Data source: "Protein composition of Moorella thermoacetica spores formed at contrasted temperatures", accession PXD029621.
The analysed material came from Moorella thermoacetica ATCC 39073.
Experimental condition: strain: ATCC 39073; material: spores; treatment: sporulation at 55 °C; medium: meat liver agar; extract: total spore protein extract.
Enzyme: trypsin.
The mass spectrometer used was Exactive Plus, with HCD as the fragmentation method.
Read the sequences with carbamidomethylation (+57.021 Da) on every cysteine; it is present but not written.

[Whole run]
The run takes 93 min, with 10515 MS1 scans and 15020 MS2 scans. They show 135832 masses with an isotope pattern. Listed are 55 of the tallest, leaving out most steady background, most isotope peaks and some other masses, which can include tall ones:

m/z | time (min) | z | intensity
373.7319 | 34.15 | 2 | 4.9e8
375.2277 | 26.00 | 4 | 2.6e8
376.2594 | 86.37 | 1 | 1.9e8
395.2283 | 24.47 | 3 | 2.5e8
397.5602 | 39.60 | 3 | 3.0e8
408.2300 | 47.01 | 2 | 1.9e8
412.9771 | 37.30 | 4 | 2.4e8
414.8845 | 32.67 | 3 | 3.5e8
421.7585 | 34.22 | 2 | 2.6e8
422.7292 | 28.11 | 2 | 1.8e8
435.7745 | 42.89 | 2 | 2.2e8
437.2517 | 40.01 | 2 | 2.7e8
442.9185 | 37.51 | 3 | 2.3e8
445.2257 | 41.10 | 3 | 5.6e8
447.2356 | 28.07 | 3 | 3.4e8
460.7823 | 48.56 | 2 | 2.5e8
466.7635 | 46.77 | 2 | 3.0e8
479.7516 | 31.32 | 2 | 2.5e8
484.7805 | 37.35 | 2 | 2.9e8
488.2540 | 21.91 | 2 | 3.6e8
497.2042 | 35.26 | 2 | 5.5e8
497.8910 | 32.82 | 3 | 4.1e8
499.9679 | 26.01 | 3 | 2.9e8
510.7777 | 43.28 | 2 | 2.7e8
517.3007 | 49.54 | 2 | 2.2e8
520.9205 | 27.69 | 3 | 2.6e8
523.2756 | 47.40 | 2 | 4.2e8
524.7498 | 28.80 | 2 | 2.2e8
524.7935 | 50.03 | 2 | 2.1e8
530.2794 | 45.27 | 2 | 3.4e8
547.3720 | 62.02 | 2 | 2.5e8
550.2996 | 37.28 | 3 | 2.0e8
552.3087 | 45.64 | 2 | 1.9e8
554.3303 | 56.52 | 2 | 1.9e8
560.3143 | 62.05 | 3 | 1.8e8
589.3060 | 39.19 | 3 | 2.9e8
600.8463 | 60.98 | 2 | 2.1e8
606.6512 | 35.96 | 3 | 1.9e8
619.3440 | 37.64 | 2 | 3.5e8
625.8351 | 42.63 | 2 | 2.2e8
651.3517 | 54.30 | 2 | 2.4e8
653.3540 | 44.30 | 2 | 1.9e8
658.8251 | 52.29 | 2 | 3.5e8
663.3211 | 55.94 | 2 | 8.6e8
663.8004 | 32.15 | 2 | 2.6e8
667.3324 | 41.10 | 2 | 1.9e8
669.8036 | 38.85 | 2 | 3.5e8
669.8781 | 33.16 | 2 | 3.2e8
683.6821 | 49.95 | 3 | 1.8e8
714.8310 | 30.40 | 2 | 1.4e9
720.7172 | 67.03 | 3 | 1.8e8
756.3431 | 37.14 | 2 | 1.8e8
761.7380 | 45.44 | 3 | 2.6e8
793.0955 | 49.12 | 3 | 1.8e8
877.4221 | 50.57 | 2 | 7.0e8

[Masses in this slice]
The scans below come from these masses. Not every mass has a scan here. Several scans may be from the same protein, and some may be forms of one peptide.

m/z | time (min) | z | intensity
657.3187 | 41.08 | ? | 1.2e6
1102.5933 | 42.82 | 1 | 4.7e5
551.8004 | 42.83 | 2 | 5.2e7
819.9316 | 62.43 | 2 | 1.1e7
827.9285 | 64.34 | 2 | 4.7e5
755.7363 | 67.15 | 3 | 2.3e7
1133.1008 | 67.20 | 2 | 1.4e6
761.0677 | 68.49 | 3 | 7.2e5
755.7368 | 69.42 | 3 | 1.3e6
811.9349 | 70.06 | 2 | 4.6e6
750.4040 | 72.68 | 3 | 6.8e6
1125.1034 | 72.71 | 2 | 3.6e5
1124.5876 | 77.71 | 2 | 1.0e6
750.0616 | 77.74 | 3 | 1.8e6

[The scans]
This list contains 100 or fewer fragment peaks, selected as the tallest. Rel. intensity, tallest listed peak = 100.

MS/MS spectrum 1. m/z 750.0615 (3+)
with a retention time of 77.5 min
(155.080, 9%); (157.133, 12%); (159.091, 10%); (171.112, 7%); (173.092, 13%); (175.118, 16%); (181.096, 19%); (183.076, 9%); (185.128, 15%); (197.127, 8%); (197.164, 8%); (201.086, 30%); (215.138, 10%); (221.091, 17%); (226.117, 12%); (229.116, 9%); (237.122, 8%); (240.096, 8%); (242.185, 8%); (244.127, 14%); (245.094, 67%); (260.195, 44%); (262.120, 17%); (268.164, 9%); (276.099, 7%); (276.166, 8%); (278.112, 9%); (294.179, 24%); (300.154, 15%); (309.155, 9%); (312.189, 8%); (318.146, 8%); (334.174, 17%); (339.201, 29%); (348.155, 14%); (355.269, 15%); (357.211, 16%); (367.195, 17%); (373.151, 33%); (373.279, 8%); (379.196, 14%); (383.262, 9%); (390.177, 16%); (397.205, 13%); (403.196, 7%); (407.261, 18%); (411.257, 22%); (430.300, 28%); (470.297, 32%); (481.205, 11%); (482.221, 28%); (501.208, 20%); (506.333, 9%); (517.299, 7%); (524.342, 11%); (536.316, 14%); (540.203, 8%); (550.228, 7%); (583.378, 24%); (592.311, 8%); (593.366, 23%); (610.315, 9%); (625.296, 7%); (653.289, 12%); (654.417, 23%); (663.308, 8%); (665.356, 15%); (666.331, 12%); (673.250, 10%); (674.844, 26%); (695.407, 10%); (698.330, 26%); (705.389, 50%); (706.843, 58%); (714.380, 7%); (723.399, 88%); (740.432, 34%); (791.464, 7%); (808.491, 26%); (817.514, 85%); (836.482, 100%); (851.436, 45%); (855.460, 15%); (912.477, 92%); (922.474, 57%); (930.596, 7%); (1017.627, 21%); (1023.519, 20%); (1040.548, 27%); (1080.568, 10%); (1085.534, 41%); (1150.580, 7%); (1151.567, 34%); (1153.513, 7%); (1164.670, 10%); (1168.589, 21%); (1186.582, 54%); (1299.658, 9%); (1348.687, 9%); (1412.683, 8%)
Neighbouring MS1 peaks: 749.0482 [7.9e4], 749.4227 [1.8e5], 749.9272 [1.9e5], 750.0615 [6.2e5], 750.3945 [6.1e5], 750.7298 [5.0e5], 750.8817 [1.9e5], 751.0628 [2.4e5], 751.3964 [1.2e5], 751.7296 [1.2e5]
Assignments: 155.080 a(2); 183.076 b(2); 226.117 a(3); 242.185 y(2)-H2O; 260.195 y(2); 300.154 internal ALD; 339.201 a(4); 355.269 y(3)-H2O; 357.211 internal LDK; 367.195 b(4); 373.151 internal PM[Oxidation]Q; 373.279 y(3); 430.300 y(4); 470.297 internal LDKL; 482.221 b(5); 501.208 internal PM[Oxidation]QQ; 592.311 b(6)-H2O; 593.366 y(5); 610.315 b(6); 674.844 y(12)-CH4SO++; 695.407 a(7); 698.330 y(12)-NH3++; 705.389 b(7)-H2O; 706.843 y(12)++; 723.399 b(7); 740.432 y(6); 808.491 a(8); 836.482 b(8); 855.460 y(7); 912.477 y(8); 1080.568 b(10); 1150.580 y(10)-H2O; 1151.567 y(10)-NH3; 1168.589 y(10); 1348.687 y(12)-CH4SO; 1412.683 y(12)
Peptide call: [Gln->pyro-Glu]-QAALDKLLPM[Oxidation]QQGDFYGILK
Match confidence: 0.99
Other candidates: none
Apparently also in the isolation window: YGIM[Oxidation]SIPTLVIFK [z=2] - 221.091 b(2); 294.179 y(2); 334.174 b(3); 407.261 y(3); 481.205 b(4); 506.333 y(4); 817.514 y(7); 930.596 y(8); 1017.627 y(9); 1164.670 y(10)

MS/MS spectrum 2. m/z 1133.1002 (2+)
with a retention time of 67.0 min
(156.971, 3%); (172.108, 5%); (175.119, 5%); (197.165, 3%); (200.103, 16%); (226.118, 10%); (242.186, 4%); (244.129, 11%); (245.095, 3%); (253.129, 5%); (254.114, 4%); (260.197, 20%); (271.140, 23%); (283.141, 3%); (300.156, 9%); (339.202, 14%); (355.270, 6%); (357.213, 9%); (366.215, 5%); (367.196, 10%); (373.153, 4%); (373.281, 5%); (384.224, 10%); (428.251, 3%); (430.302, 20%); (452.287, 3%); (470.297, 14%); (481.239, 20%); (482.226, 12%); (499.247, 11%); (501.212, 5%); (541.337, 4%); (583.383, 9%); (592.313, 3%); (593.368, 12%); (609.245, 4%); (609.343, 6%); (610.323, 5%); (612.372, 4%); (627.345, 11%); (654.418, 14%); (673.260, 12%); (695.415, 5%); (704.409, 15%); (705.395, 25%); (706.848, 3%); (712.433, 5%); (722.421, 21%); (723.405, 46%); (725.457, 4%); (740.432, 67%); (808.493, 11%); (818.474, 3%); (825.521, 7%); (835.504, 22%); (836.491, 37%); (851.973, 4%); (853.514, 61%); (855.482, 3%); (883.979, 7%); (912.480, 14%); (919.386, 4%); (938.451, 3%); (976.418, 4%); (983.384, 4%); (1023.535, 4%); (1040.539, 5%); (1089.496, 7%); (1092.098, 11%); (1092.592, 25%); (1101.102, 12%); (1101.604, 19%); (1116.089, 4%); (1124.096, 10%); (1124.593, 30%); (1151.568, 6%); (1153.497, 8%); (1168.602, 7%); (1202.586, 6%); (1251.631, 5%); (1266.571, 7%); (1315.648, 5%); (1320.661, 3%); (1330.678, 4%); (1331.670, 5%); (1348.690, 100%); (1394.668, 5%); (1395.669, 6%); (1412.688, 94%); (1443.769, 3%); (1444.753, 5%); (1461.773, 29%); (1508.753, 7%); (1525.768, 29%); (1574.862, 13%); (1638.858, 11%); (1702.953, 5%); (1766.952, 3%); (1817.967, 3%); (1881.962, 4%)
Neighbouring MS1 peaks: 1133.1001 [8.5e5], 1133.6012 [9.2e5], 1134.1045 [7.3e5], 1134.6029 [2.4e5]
Against scan 1, the neutral mass is about 17.02 Da heavier. Shared peaks include scan 1's y(2), y(3), y(4), y(5), y(8), y(10), y(12) and y(12)++. Shifted by that mass: that scan's b(2) to 200.103, b(4) to 384.224, b(5) to 499.247, b(6) to 627.345, b(7) to 740.432.
Assignments: 172.108 a(2); 200.103 b(2); 242.186 y(2)-H2O; 244.129 internal DK; 245.095 internal PM[Oxidation]; 253.129 b(3)-H2O; 254.114 b(3)-NH3; 260.197 y(2); 271.140 b(3); 300.156 internal ALD; 355.270 y(3)-H2O; 357.213 internal LDK; 366.215 b(4)-H2O; 367.196 b(4)-NH3; 373.153 internal PM[Oxidation]Q; 373.281 y(3); 384.224 b(4); 428.251 internal ALDK; 430.302 y(4); 470.297 internal LDKL; 481.239 b(5)-H2O; 482.226 b(5)-NH3; 499.247 b(5); 501.212 internal PM[Oxidation]QQ; 593.368 y(5); 610.323 b(6)-NH3; 627.345 b(6); 673.260 internal PM[Oxidation]QQGD; 706.848 y(12)++; 712.433 a(7); 722.421 b(7)-H2O; 723.405 b(7)-NH3; 740.432 b(7); 825.521 a(8); 835.504 b(8)-H2O; 836.491 b(8)-NH3; 853.514 b(8); 883.979 y(15)++; 912.480 y(8); 938.451 b(17)-NH3++; 1040.539 y(9); 1101.102 prec-CH4SO++; 1101.604 prec-CH4SO++ iso1; 1124.096 prec-H2O++; 1124.593 prec-NH3++; 1151.568 y(10)-NH3; 1168.602 y(10); 1251.631 y(11)-CH4SO; 1348.690 y(12)-CH4SO; 1394.668 y(12)-H2O; 1395.669 y(12)-NH3; 1412.688 y(12); 1461.773 y(13)-CH4SO; 1508.753 b(14)-NH3; 1525.768 b(14); 1574.862 y(14)-CH4SO; 1638.858 y(14); 1702.953 y(15)-CH4SO; 1766.952 y(15); 1881.962 y(16)
Peptide call: QAALDKLLPM[Oxidation]QQGDFYGILK
Match confidence: 0.99
Other candidates: none

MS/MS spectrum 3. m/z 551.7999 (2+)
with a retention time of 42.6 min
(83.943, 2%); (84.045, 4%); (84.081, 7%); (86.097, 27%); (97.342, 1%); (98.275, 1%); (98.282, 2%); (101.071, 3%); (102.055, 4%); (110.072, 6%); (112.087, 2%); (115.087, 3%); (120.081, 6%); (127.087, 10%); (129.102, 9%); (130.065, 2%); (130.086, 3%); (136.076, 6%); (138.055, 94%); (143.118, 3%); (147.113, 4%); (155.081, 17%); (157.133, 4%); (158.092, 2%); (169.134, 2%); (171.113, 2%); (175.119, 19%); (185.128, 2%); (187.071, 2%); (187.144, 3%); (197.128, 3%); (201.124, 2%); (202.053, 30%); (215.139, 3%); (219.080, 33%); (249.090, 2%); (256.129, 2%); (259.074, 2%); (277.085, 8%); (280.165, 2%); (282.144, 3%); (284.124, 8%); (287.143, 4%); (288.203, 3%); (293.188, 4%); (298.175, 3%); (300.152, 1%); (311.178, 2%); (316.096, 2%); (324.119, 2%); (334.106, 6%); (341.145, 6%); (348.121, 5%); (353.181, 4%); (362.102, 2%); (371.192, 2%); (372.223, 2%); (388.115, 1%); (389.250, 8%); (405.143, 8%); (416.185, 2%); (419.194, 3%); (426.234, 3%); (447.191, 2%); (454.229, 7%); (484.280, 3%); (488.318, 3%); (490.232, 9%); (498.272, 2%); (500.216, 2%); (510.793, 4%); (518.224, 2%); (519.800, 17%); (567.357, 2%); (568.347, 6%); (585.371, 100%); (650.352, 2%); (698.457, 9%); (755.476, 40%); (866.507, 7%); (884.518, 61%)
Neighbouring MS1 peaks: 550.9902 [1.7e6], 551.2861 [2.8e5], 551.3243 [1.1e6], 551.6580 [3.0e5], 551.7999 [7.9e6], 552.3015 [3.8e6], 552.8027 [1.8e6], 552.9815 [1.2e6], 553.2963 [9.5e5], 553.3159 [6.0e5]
Assignments: 84.045 imm E-H2O; 86.097 imm L/I; 102.055 imm E; 112.087 imm R-NH3; 143.118 internal GL-CO; 155.081 b(2)-CH4SO; 158.092 y(1)-NH3; 169.134 internal PV-CO; 171.113 internal GL; 175.119 y(1); 187.071 internal EG; 187.144 internal TI-CO; 197.128 internal PV; 201.124 internal VT; 215.139 internal TI; 219.080 b(2); 249.090 internal M[Oxidation]E-CO; 259.074 internal M[Oxidation]E-H2O; 277.085 internal M[Oxidation]E; 280.165 internal PVT-H2O; 284.124 b(3)-CH4SO; 288.203 y(2); 293.188 y(5)++; 298.175 internal PVT; 316.096 internal M[Oxidation]EG-H2O; 334.106 internal M[Oxidation]EG; 341.145 b(4)-CH4SO; 348.121 b(3); 372.223 y(3)-NH3; 389.250 y(3); 405.143 b(4); 447.191 internal M[Oxidation]EGL; 454.229 b(5)-CH4SO; 488.318 y(4); 490.232 a(5); 500.216 b(5)-H2O; 518.224 b(5); 519.800 prec-CH4SO++; 567.357 y(5)-H2O; 568.347 y(5)-NH3; 585.371 y(5); 650.352 b(7)-CH4SO; 698.457 y(6); 755.476 y(7); 866.507 y(8)-H2O; 884.518 y(8)
Peptide call: AM[Oxidation]EGLPVTIR
Match confidence: 0.99
Other candidates: none

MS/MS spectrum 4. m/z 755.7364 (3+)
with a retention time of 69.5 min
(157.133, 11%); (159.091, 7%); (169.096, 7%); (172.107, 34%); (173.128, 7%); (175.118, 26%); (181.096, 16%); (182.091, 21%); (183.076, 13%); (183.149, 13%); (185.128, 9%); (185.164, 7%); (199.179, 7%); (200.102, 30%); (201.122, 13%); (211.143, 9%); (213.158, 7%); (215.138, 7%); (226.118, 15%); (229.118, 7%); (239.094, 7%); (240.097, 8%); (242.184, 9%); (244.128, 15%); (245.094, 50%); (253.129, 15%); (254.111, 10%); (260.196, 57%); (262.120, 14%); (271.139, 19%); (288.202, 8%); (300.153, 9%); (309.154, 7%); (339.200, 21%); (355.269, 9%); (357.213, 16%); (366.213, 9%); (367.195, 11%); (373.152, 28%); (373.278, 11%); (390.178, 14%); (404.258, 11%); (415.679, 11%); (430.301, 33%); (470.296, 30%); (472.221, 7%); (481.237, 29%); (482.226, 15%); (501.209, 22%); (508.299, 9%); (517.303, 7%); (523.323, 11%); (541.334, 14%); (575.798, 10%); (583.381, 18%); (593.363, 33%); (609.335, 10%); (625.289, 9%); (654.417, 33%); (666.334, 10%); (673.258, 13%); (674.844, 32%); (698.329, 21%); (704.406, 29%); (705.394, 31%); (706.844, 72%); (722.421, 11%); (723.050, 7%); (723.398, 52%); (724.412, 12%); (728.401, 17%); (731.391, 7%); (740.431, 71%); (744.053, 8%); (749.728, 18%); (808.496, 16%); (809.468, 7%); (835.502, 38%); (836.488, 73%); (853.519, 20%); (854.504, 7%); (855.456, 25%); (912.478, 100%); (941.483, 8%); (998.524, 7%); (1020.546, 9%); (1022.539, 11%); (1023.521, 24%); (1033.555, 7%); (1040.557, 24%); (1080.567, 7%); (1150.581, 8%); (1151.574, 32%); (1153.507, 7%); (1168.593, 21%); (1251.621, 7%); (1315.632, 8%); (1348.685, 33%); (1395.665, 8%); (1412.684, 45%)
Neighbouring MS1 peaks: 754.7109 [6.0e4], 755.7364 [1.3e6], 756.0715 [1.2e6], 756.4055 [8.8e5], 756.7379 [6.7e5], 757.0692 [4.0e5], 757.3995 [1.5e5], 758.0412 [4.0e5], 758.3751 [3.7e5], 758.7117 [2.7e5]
Same neutral mass as scan 2, in a different charge state, but 3 min later. The peaks in common include that scan's y(2), y(3), y(4), y(5), y(8), y(10), y(12) and y(12)++.
Assignments: 157.133 internal AL-CO; 172.107 a(2); 182.091 b(2)-H2O; 183.076 b(2)-NH3; 183.149 internal LP-CO; 185.128 internal AL; 200.102 b(2); 201.122 internal LD-CO; 211.143 internal LP; 229.118 internal LD; 242.184 y(2)-H2O; 244.128 internal DK; 245.094 internal PM[Oxidation]; 253.129 b(3)-H2O; 254.111 b(3)-NH3; 260.196 y(2); 271.139 b(3); 300.153 internal ALD; 355.269 y(3)-H2O; 357.213 internal LDK; 366.213 b(4)-H2O; 367.195 b(4)-NH3; 373.152 internal PM[Oxidation]Q; 373.278 y(3); 430.301 y(4); 470.296 internal LDKL; 481.237 b(5)-H2O; 482.226 b(5)-NH3; 501.209 internal PM[Oxidation]QQ; 575.798 y(10)-H2O++; 593.363 y(5); 609.335 b(6)-H2O; 673.258 internal PM[Oxidation]QQGD; 674.844 y(12)-CH4SO++; 698.329 y(12)-NH3++; 706.844 y(12)++; 722.421 b(7)-H2O; 723.398 b(7)-NH3; 740.431 b(7); 749.728 prec-H2O+++; 835.502 b(8)-H2O; 836.488 b(8)-NH3; 853.519 b(8); 855.456 y(7); 912.478 y(8); 941.483 y(16)++; 1033.555 y(18)++; 1080.567 b(10)-NH3; 1150.581 y(10)-H2O; 1151.574 y(10)-NH3; 1168.593 y(10); 1315.632 y(11); 1348.685 y(12)-CH4SO; 1395.665 y(12)-NH3; 1412.684 y(12)
Peptide call: QAALDKLLPM[Oxidation]QQGDFYGILK
Match confidence: 0.99
Other candidates: none

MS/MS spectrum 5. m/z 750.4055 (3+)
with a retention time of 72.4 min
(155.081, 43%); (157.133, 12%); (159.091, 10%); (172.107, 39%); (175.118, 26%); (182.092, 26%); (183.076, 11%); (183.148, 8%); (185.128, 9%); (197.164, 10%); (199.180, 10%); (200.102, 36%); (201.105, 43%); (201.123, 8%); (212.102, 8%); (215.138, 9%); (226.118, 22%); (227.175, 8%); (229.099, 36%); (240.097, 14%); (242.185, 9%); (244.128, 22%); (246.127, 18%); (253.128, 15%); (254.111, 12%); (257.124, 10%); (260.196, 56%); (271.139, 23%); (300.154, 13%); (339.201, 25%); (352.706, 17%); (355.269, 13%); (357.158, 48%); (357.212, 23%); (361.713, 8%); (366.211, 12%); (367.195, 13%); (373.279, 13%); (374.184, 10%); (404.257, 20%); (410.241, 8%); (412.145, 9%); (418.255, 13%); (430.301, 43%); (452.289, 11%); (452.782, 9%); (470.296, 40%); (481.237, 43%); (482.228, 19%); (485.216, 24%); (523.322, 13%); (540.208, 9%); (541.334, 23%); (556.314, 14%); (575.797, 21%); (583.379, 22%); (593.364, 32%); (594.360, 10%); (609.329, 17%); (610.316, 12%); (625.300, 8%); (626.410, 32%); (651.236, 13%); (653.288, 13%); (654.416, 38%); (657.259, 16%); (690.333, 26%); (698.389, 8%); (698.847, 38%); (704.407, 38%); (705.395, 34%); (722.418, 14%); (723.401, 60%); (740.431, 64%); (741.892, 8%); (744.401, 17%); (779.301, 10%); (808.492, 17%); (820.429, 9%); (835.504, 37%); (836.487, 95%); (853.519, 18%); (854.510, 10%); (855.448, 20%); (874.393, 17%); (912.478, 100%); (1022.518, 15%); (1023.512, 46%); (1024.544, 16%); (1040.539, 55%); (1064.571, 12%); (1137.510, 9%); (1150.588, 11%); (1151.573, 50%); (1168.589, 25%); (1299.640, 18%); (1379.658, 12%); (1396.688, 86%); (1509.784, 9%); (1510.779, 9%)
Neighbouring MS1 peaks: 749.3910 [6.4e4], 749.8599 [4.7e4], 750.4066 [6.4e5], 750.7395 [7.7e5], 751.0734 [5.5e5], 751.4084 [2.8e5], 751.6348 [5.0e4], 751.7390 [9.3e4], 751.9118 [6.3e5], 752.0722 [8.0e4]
Relative to scan 2, this peptide measures about 15.99 Da lighter. Recurring here: that scan's b(8), y(2), y(3), y(4), y(5), y(8), y(9) and y(10). Shifted by that mass, divided by the ion's charge: that scan's y(12) to 1396.688, y(12)++ to 698.847.
Assignments: 157.133 internal AL-CO; 172.107 a(2); 182.092 b(2)-H2O; 183.076 b(2)-NH3; 185.128 internal AL; 199.180 internal LL-CO; 200.102 b(2); 201.105 internal PM-CO; 227.175 internal LL; 229.099 internal PM; 242.185 y(2)-H2O; 244.128 internal DK; 253.128 b(3)-H2O; 254.111 b(3)-NH3; 257.124 internal QQ; 260.196 y(2); 271.139 b(3); 300.154 internal ALD; 355.269 y(3)-H2O; 357.158 internal PMQ; 357.212 internal LDK; 361.713 b(7)-H2O++; 366.211 b(4)-H2O; 367.195 b(4)-NH3; 373.279 y(3); 418.255 b(8)-H2O++; 430.301 y(4); 470.296 internal LDKL; 481.237 b(5)-H2O; 482.228 b(5)-NH3; 485.216 internal PMQQ; 575.797 y(10)-H2O++; 593.364 y(5); 609.329 b(6)-H2O; 610.316 b(6)-NH3; 657.259 internal PMQQGD; 690.333 y(12)-NH3++; 698.847 y(12)++; 722.418 b(7)-H2O; 723.401 b(7)-NH3; 740.431 b(7); 744.401 prec-H2O+++; 835.504 b(8)-H2O; 836.487 b(8)-NH3; 853.519 b(8); 912.478 y(8); 1022.518 y(9)-H2O; 1023.512 y(9)-NH3; 1040.539 y(9); 1064.571 b(10)-NH3; 1150.588 y(10)-H2O; 1151.573 y(10)-NH3; 1168.589 y(10); 1299.640 y(11); 1379.658 y(12)-NH3; 1396.688 y(12)
Peptide call: QAALDKLLPMQQGDFYGILK
Match confidence: 0.98
Other candidates: none

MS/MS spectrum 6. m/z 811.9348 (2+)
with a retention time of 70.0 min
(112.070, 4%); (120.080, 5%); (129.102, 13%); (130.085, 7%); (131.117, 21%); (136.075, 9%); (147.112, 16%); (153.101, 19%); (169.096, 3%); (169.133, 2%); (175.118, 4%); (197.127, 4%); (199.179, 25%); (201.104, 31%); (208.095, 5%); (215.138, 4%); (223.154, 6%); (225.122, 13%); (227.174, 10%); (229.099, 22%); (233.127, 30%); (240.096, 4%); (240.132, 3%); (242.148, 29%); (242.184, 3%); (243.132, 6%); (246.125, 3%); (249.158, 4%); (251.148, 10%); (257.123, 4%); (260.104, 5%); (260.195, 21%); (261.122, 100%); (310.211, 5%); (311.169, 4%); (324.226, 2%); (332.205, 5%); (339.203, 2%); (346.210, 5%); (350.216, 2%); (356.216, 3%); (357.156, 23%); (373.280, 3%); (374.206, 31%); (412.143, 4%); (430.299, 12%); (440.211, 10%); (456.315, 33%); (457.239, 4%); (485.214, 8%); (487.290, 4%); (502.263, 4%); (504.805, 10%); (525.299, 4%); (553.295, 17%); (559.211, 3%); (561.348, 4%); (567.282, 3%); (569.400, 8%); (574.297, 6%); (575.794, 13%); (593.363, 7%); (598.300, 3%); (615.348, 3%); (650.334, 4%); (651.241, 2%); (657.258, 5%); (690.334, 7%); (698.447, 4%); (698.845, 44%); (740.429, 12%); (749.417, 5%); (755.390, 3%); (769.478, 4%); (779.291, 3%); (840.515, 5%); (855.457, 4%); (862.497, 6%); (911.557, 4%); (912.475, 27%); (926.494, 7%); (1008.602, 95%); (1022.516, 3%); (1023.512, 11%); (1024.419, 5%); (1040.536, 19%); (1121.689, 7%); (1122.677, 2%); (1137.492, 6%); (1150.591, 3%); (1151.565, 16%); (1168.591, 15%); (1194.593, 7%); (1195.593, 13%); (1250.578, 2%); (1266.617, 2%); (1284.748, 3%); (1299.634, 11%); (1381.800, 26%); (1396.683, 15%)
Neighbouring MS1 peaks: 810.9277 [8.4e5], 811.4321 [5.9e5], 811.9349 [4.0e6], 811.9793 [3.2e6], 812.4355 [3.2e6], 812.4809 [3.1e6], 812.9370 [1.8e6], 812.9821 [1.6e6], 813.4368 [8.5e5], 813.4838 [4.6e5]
Against scan 5, this peptide measures about 626.34 Da lighter. The peaks in common include that scan's y(4), y(5), y(8), y(9), y(10), y(11), y(12) and y(12)++. Shifted by that mass: scan 5's b(8) to 227.174 (b(2) here).
Assignments: 120.080 imm F; 129.102 y(1)-H2O; 130.085 y(1)-NH3; 136.075 imm Y; 147.112 y(1); 199.179 a(2); 227.174 b(2); 242.184 y(2)-H2O; 260.195 y(2); 324.226 b(3); 357.156 internal PMQ; 373.280 y(3); 430.299 y(4); 485.214 internal PMQQ; 575.794 y(10)-H2O++; 593.363 y(5); 657.258 internal PMQQGD; 690.334 y(12)-NH3++; 698.845 y(12)++; 740.429 y(6); 755.390 y(13)++; 855.457 y(7); 912.475 y(8); 1022.516 y(9)-H2O; 1023.512 y(9)-NH3; 1040.536 y(9); 1150.591 y(10)-H2O; 1151.565 y(10)-NH3; 1168.591 y(10); 1250.578 b(11); 1299.634 y(11); 1396.683 y(12)
Peptide call: LLPMQQGDFYGILK
Match confidence: 0.99
Other candidates: none
Apparently also in the isolation window: LQPYIPAAAELPVLK [z=2] - 242.148 b(2); 339.203 b(3); 456.315 y(4); 502.263 b(4); 569.400 y(5); 615.348 b(5); 769.478 y(7); 840.515 y(8); 1008.602 y(10); 1121.689 y(11); 1284.748 y(12); 1381.800 y(13)

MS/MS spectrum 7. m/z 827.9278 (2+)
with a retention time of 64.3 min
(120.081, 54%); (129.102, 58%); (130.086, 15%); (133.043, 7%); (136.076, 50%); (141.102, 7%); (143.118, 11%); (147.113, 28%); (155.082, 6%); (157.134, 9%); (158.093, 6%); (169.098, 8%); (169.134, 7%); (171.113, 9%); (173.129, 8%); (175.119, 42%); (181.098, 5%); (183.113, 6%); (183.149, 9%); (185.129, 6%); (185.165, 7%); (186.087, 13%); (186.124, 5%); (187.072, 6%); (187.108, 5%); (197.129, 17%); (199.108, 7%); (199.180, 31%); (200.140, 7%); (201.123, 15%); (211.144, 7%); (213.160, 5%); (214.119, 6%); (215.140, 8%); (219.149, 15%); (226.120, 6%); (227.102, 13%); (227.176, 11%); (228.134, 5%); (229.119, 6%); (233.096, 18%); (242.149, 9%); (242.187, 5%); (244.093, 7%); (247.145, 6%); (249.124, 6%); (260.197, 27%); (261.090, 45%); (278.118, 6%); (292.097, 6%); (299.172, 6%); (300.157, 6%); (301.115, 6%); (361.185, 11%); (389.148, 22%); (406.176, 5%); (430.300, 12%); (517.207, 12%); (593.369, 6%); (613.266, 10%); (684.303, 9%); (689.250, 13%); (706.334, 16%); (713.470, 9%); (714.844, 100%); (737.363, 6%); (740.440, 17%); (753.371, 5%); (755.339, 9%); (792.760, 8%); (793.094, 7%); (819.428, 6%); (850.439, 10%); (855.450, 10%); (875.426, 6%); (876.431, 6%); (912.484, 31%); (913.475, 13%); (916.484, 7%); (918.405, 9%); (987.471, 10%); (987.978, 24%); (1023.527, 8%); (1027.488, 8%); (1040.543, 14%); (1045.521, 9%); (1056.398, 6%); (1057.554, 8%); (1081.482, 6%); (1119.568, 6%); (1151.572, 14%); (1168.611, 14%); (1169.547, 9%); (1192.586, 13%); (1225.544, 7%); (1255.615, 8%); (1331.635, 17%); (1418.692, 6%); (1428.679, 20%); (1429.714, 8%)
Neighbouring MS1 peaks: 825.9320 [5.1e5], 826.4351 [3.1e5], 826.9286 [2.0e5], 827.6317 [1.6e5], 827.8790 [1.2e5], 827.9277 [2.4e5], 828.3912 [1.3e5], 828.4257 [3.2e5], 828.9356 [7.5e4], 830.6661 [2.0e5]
Against scan 6, this peptide measures about 31.99 Da heavier. The peaks in common include scan 6's y(2), y(4), y(5), y(6), y(7), y(8), y(9) and y(10). Moved by the same mass, divided by the ion's charge: scan 6's y(11) to 1331.635, y(12) to 1428.679, y(12)++ to 714.844.
Assignments: 120.081 imm F; 129.102 y(1)-H2O; 130.086 y(1)-NH3; 136.076 imm Y; 147.113 y(1); 199.180 a(2); 227.176 b(2); 242.187 y(2)-H2O; 260.197 y(2); 301.115 internal QGD; 389.148 internal PM[Dioxidation]Q; 430.300 y(4); 517.207 internal PM[Dioxidation]QQ; 593.369 y(5); 706.334 y(12)-NH3++; 714.844 y(12)++; 740.440 y(6); 819.428 prec-NH3++; 855.450 y(7); 912.484 y(8); 1023.527 y(9)-NH3; 1040.543 y(9); 1151.572 y(10)-NH3; 1168.611 y(10); 1225.544 b(10); 1331.635 y(11); 1428.679 y(12)
Peptide call: LLPM[Dioxidation]QQGDFYGILK
Match confidence: 0.90
Other candidates: none

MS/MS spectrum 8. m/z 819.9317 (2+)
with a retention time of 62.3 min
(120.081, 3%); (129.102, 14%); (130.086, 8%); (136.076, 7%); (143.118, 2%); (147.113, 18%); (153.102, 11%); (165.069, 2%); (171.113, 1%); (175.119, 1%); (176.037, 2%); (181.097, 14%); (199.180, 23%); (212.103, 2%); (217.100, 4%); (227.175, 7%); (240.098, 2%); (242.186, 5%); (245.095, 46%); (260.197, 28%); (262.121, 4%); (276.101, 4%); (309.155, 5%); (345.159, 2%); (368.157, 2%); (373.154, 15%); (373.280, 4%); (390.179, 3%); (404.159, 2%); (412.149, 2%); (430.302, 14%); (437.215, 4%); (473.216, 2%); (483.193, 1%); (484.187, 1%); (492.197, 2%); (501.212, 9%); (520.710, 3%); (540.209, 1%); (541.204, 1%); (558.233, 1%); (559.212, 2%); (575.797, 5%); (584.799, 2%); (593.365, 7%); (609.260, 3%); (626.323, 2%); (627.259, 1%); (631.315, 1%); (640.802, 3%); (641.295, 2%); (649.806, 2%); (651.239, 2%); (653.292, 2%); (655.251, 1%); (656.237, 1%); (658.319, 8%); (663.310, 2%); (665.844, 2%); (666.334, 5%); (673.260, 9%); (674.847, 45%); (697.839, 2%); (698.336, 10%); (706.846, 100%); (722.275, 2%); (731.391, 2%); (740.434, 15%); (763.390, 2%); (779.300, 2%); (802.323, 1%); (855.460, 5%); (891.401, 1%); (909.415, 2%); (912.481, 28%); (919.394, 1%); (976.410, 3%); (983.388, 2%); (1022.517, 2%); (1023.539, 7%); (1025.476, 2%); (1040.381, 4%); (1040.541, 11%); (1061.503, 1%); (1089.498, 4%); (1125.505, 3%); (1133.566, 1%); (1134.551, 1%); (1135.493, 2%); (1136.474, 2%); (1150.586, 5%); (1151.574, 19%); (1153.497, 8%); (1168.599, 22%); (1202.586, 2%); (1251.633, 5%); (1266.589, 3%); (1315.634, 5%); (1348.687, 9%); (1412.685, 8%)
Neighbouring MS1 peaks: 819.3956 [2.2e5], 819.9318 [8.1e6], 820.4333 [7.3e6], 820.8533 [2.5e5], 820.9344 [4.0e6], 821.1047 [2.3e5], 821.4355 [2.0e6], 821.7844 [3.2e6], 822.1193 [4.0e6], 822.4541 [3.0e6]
Relative to scan 6, the neutral mass is about 15.99 Da heavier. Shared peaks include scan 6's y(3), y(4), y(5), y(6), y(7), y(8), y(9) and y(10). Moved by the same mass, divided by the ion's charge: scan 6's b(11) to 1266.589, y(11) to 1315.634, y(12) to 1412.685, y(12)++ to 706.846, y(13)++ to 763.390.
Assignments: 120.081 imm F; 129.102 y(1)-H2O; 130.086 y(1)-NH3; 136.076 imm Y; 143.118 internal GI-CO; 147.113 y(1); 171.113 internal GI; 199.180 a(2); 217.100 internal PM[Oxidation]-CO; 227.175 b(2); 242.186 y(2)-H2O; 245.095 internal PM[Oxidation]; 260.197 y(2); 276.101 internal M[Oxidation]Q; 368.157 internal FYG; 373.154 internal PM[Oxidation]Q; 373.280 y(3); 404.159 internal M[Oxidation]QQ; 430.302 y(4); 501.212 internal PM[Oxidation]QQ; 558.233 internal PM[Oxidation]QQG; 575.797 y(10)-H2O++; 584.799 y(10)++; 593.365 y(5); 626.323 y(11)-CH4SO++; 649.806 y(11)-NH3++; 658.319 y(11)++; 673.260 internal PM[Oxidation]QQGD; 674.847 y(12)-CH4SO++; 697.839 y(12)-H2O++; 698.336 y(12)-NH3++; 706.846 y(12)++; 731.391 y(13)-CH4SO++; 740.434 y(6); 763.390 y(13)++; 855.460 y(7); 912.481 y(8); 1040.541 y(9); 1150.586 y(10)-H2O; 1151.574 y(10)-NH3; 1168.599 y(10); 1202.586 b(11)-CH4SO; 1251.633 y(11)-CH4SO; 1266.589 b(11); 1315.634 y(11); 1348.687 y(12)-CH4SO; 1412.685 y(12)
Peptide call: LLPM[Oxidation]QQGDFYGILK
Match confidence: 0.99
Other candidates: none

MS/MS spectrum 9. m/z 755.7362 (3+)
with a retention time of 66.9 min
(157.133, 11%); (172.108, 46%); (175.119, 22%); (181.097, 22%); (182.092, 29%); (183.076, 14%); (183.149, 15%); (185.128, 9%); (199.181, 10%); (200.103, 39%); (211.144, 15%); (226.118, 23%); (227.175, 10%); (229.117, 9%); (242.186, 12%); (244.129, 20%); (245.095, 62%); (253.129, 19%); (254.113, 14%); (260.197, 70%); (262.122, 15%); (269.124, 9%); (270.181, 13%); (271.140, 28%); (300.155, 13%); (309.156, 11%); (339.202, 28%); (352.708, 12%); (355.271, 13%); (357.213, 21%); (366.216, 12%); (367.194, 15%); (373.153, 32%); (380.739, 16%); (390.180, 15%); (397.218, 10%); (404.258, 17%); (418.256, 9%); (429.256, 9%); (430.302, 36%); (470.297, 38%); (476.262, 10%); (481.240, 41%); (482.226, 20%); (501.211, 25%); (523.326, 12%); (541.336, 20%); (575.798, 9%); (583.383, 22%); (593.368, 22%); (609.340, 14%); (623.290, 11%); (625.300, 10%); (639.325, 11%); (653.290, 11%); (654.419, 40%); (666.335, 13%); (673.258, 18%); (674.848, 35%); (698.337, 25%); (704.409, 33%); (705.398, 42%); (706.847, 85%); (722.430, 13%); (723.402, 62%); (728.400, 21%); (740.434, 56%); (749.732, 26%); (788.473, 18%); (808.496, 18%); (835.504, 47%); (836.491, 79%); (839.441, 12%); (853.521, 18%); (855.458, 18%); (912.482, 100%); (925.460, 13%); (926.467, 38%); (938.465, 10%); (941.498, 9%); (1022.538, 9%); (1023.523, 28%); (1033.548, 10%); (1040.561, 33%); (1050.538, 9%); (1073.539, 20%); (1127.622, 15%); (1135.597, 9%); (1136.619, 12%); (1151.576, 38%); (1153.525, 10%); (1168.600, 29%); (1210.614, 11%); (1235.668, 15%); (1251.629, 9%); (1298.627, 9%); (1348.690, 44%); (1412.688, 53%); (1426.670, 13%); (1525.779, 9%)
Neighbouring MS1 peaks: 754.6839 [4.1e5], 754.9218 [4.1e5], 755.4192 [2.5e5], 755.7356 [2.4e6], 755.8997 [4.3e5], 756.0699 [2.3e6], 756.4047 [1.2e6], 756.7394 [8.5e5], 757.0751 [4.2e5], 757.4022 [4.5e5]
The same precursor as scan 4, but 3 min earlier. The peaks in common include scan 4's y(5), y(7), y(8), y(10), y(12), y(12)++, y(16)++ and y(18)++.
Assignments: 157.133 internal AL-CO; 172.108 a(2); 182.092 b(2)-H2O; 183.076 b(2)-NH3; 183.149 internal LP-CO; 185.128 internal AL; 199.181 internal LL-CO; 200.103 b(2); 211.144 internal LP; 227.175 internal LL; 229.117 internal LD; 242.186 y(2)-H2O; 244.129 internal DK; 245.095 internal PM[Oxidation]; 253.129 b(3)-H2O; 254.113 b(3)-NH3; 260.197 y(2); 271.140 b(3); 300.155 internal ALD; 355.271 y(3)-H2O; 357.213 internal LDK; 366.216 b(4)-H2O; 367.194 b(4)-NH3; 373.153 internal PM[Oxidation]Q; 418.256 b(8)-H2O++; 430.302 y(4); 470.297 internal LDKL; 481.240 b(5)-H2O; 482.226 b(5)-NH3; 501.211 internal PM[Oxidation]QQ; 575.798 y(10)-H2O++; 593.368 y(5); 609.340 b(6)-H2O; 673.258 internal PM[Oxidation]QQGD; 674.848 y(12)-CH4SO++; 698.337 y(12)-NH3++; 706.847 y(12)++; 722.430 b(7)-H2O; 723.402 b(7)-NH3; 740.434 b(7); 749.732 prec-H2O+++; 835.504 b(8)-H2O; 836.491 b(8)-NH3; 853.521 b(8); 855.458 y(7); 912.482 y(8); 938.465 b(17)-NH3++; 941.498 y(16)++; 1022.538 y(9)-H2O; 1023.523 y(9)-NH3; 1033.548 y(18)++; 1151.576 y(10)-NH3; 1168.600 y(10); 1251.629 y(11)-CH4SO; 1298.627 y(11)-NH3; 1348.690 y(12)-CH4SO; 1412.688 y(12); 1525.779 b(14)
Peptide call: QAALDKLLPM[Oxidation]QQGDFYGILK
Match confidence: 0.99
Other candidates: none

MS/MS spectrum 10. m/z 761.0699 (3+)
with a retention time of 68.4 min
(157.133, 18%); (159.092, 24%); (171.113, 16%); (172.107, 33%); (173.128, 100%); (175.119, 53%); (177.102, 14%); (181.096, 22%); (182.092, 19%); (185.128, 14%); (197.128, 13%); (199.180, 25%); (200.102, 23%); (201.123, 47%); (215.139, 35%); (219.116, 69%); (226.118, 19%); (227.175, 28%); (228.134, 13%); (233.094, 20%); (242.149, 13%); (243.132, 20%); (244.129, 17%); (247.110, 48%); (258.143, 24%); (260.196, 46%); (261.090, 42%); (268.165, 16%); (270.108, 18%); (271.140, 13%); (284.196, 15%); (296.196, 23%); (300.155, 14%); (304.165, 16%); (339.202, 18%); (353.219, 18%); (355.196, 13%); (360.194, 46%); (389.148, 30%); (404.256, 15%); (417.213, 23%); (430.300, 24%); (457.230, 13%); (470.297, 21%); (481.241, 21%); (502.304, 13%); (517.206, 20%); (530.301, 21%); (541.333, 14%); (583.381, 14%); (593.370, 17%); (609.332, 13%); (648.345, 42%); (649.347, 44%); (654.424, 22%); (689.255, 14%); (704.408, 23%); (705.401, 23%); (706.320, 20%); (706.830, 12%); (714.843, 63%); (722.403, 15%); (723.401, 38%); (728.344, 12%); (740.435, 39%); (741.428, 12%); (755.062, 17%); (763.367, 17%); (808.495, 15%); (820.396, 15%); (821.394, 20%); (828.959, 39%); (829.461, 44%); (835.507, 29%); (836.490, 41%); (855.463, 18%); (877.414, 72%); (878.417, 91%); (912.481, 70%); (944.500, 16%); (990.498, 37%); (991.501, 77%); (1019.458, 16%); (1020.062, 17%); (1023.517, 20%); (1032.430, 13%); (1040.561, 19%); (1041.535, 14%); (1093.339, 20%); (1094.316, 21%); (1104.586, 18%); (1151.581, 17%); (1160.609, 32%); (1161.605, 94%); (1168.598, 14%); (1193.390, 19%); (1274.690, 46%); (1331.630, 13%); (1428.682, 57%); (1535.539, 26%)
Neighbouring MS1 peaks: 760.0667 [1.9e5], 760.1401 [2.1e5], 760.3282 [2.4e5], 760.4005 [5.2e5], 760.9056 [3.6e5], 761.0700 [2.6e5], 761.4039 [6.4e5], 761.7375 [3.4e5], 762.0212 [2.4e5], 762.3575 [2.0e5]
Compared with scan 5, this peptide measures about 31.99 Da heavier. The peaks in common include scan 5's b(2), b(3), b(7), y(2), y(4), y(5), y(8) and y(10). Shifted by that mass, divided by the ion's charge: that scan's y(11) to 1331.630, y(12) to 1428.682, y(12)++ to 714.843.
Assignments: 172.107 a(2); 182.092 b(2)-H2O; 200.102 b(2); 260.196 y(2); 271.140 b(3); 284.196 internal GIL; 300.155 internal ALD; 389.148 internal PM[Dioxidation]Q; 430.300 y(4); 470.297 internal LDKL; 481.241 b(5)-H2O; 517.206 internal PM[Dioxidation]QQ; 593.370 y(5); 609.332 b(6)-H2O; 689.255 internal PM[Dioxidation]QQGD; 714.843 y(12)++; 723.401 b(7)-NH3; 740.435 b(7); 755.062 prec-H2O+++; 835.507 b(8)-H2O; 836.490 b(8)-NH3; 855.463 y(7); 912.481 y(8); 1023.517 y(9)-NH3; 1041.535 y(18)++; 1151.581 y(10)-NH3; 1168.598 y(10); 1331.630 y(11); 1428.682 y(12)
Peptide call: QAALDKLLPM[Dioxidation]QQGDFYGILK
Match confidence: 0.90
Other candidates: none

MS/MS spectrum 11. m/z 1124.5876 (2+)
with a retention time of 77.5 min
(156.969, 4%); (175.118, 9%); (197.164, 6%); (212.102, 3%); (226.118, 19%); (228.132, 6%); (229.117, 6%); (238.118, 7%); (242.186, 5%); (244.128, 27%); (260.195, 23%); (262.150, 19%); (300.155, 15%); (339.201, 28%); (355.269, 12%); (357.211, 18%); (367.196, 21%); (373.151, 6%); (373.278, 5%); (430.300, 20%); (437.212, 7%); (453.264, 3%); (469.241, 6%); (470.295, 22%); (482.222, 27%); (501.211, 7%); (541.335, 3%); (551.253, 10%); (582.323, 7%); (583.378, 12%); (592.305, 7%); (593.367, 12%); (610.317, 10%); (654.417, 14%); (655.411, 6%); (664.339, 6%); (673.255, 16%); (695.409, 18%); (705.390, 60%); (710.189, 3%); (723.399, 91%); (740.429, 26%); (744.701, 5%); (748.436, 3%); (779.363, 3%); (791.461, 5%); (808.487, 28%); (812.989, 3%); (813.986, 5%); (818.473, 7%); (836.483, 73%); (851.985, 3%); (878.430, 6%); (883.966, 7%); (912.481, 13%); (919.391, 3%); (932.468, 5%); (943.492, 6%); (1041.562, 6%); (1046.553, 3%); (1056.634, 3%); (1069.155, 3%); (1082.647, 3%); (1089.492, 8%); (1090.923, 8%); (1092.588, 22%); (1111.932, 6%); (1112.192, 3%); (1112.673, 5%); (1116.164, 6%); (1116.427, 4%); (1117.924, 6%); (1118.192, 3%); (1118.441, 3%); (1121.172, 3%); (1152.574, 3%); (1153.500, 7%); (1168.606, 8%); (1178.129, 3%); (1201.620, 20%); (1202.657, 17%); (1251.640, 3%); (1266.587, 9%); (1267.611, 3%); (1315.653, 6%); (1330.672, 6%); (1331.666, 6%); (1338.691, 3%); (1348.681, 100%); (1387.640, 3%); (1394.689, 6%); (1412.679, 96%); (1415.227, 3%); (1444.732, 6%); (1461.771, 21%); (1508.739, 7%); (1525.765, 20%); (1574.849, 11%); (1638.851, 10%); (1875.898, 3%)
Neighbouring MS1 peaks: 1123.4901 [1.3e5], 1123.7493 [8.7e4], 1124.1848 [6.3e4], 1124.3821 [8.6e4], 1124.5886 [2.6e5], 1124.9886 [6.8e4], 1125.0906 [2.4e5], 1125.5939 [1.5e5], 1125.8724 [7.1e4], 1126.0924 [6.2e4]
The same neutral mass as scan 1, in a different charge state and at about the same time. Shared peaks include that scan's y(2), y(3), y(4), y(5), y(6), y(8), y(10) and y(12).
Assignments: 226.118 a(3); 229.117 internal LD; 242.186 y(2)-H2O; 244.128 internal DK; 260.195 y(2); 300.155 internal ALD; 339.201 a(4); 355.269 y(3)-H2O; 357.211 internal LDK; 367.196 b(4); 373.151 internal PM[Oxidation]Q; 373.278 y(3); 430.300 y(4); 470.295 internal LDKL; 482.222 b(5); 501.211 internal PM[Oxidation]QQ; 582.323 a(6); 592.305 b(6)-H2O; 593.367 y(5); 610.317 b(6); 673.255 internal PM[Oxidation]QQGD; 695.409 a(7); 705.390 b(7)-H2O; 723.399 b(7); 740.429 y(6); 808.487 a(8); 818.473 b(8)-H2O; 836.483 b(8); 883.966 y(15)++; 912.481 y(8); 1092.588 prec-CH4SO++; 1168.606 y(10); 1348.681 y(12)-CH4SO; 1412.679 y(12); 1444.732 b(14)-CH4SO; 1461.771 y(13)-CH4SO; 1508.739 b(14); 1525.765 y(13); 1574.849 y(14)-CH4SO; 1638.851 y(14); 1875.898 b(17)
Peptide call: [Gln->pyro-Glu]-QAALDKLLPM[Oxidation]QQGDFYGILK
Match confidence: 0.99
Other candidates: none

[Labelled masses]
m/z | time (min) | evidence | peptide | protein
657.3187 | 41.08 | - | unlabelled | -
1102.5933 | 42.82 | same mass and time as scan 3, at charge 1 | AM[Oxidation]EGLPVTIR | Pyruvate, phosphate dikinase (Q2RKV2)
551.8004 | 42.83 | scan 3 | AM[Oxidation]EGLPVTIR | Pyruvate, phosphate dikinase (Q2RKV2)
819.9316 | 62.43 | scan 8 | LLPM[Oxidation]QQGDFYGILK | Pyruvate, phosphate dikinase (Q2RKV2)
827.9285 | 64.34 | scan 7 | LLPM[Dioxidation]QQGDFYGILK | Pyruvate, phosphate dikinase (Q2RKV2)
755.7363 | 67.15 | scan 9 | QAALDKLLPM[Oxidation]QQGDFYGILK | Pyruvate, phosphate dikinase (Q2RKV2)
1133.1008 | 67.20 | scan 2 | QAALDKLLPM[Oxidation]QQGDFYGILK | Pyruvate, phosphate dikinase (Q2RKV2)
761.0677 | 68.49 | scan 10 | QAALDKLLPM[Dioxidation]QQGDFYGILK | Pyruvate, phosphate dikinase (Q2RKV2)
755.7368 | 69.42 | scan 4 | QAALDKLLPM[Oxidation]QQGDFYGILK | Pyruvate, phosphate dikinase (Q2RKV2)
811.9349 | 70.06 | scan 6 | LLPMQQGDFYGILK | Pyruvate, phosphate dikinase (Q2RKV2)
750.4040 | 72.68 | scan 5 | QAALDKLLPMQQGDFYGILK | Pyruvate, phosphate dikinase (Q2RKV2)
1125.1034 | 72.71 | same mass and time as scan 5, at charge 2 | QAALDKLLPMQQGDFYGILK | Pyruvate, phosphate dikinase (Q2RKV2)
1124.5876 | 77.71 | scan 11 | [Gln->pyro-Glu]-QAALDKLLPM[Oxidation]QQGDFYGILK | Pyruvate, phosphate dikinase (Q2RKV2)
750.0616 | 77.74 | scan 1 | [Gln->pyro-Glu]-QAALDKLLPM[Oxidation]QQGDFYGILK | Pyruvate, phosphate dikinase (Q2RKV2)

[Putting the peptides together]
- Scans 1, 2, 3, 4, 5, 6, 7, 8, 9, 10 and 11: 3 peptides of Pyruvate, phosphate dikinase (Moth_0607, Q2RKV2). These scans cover residues 587-616 of its 884 residues.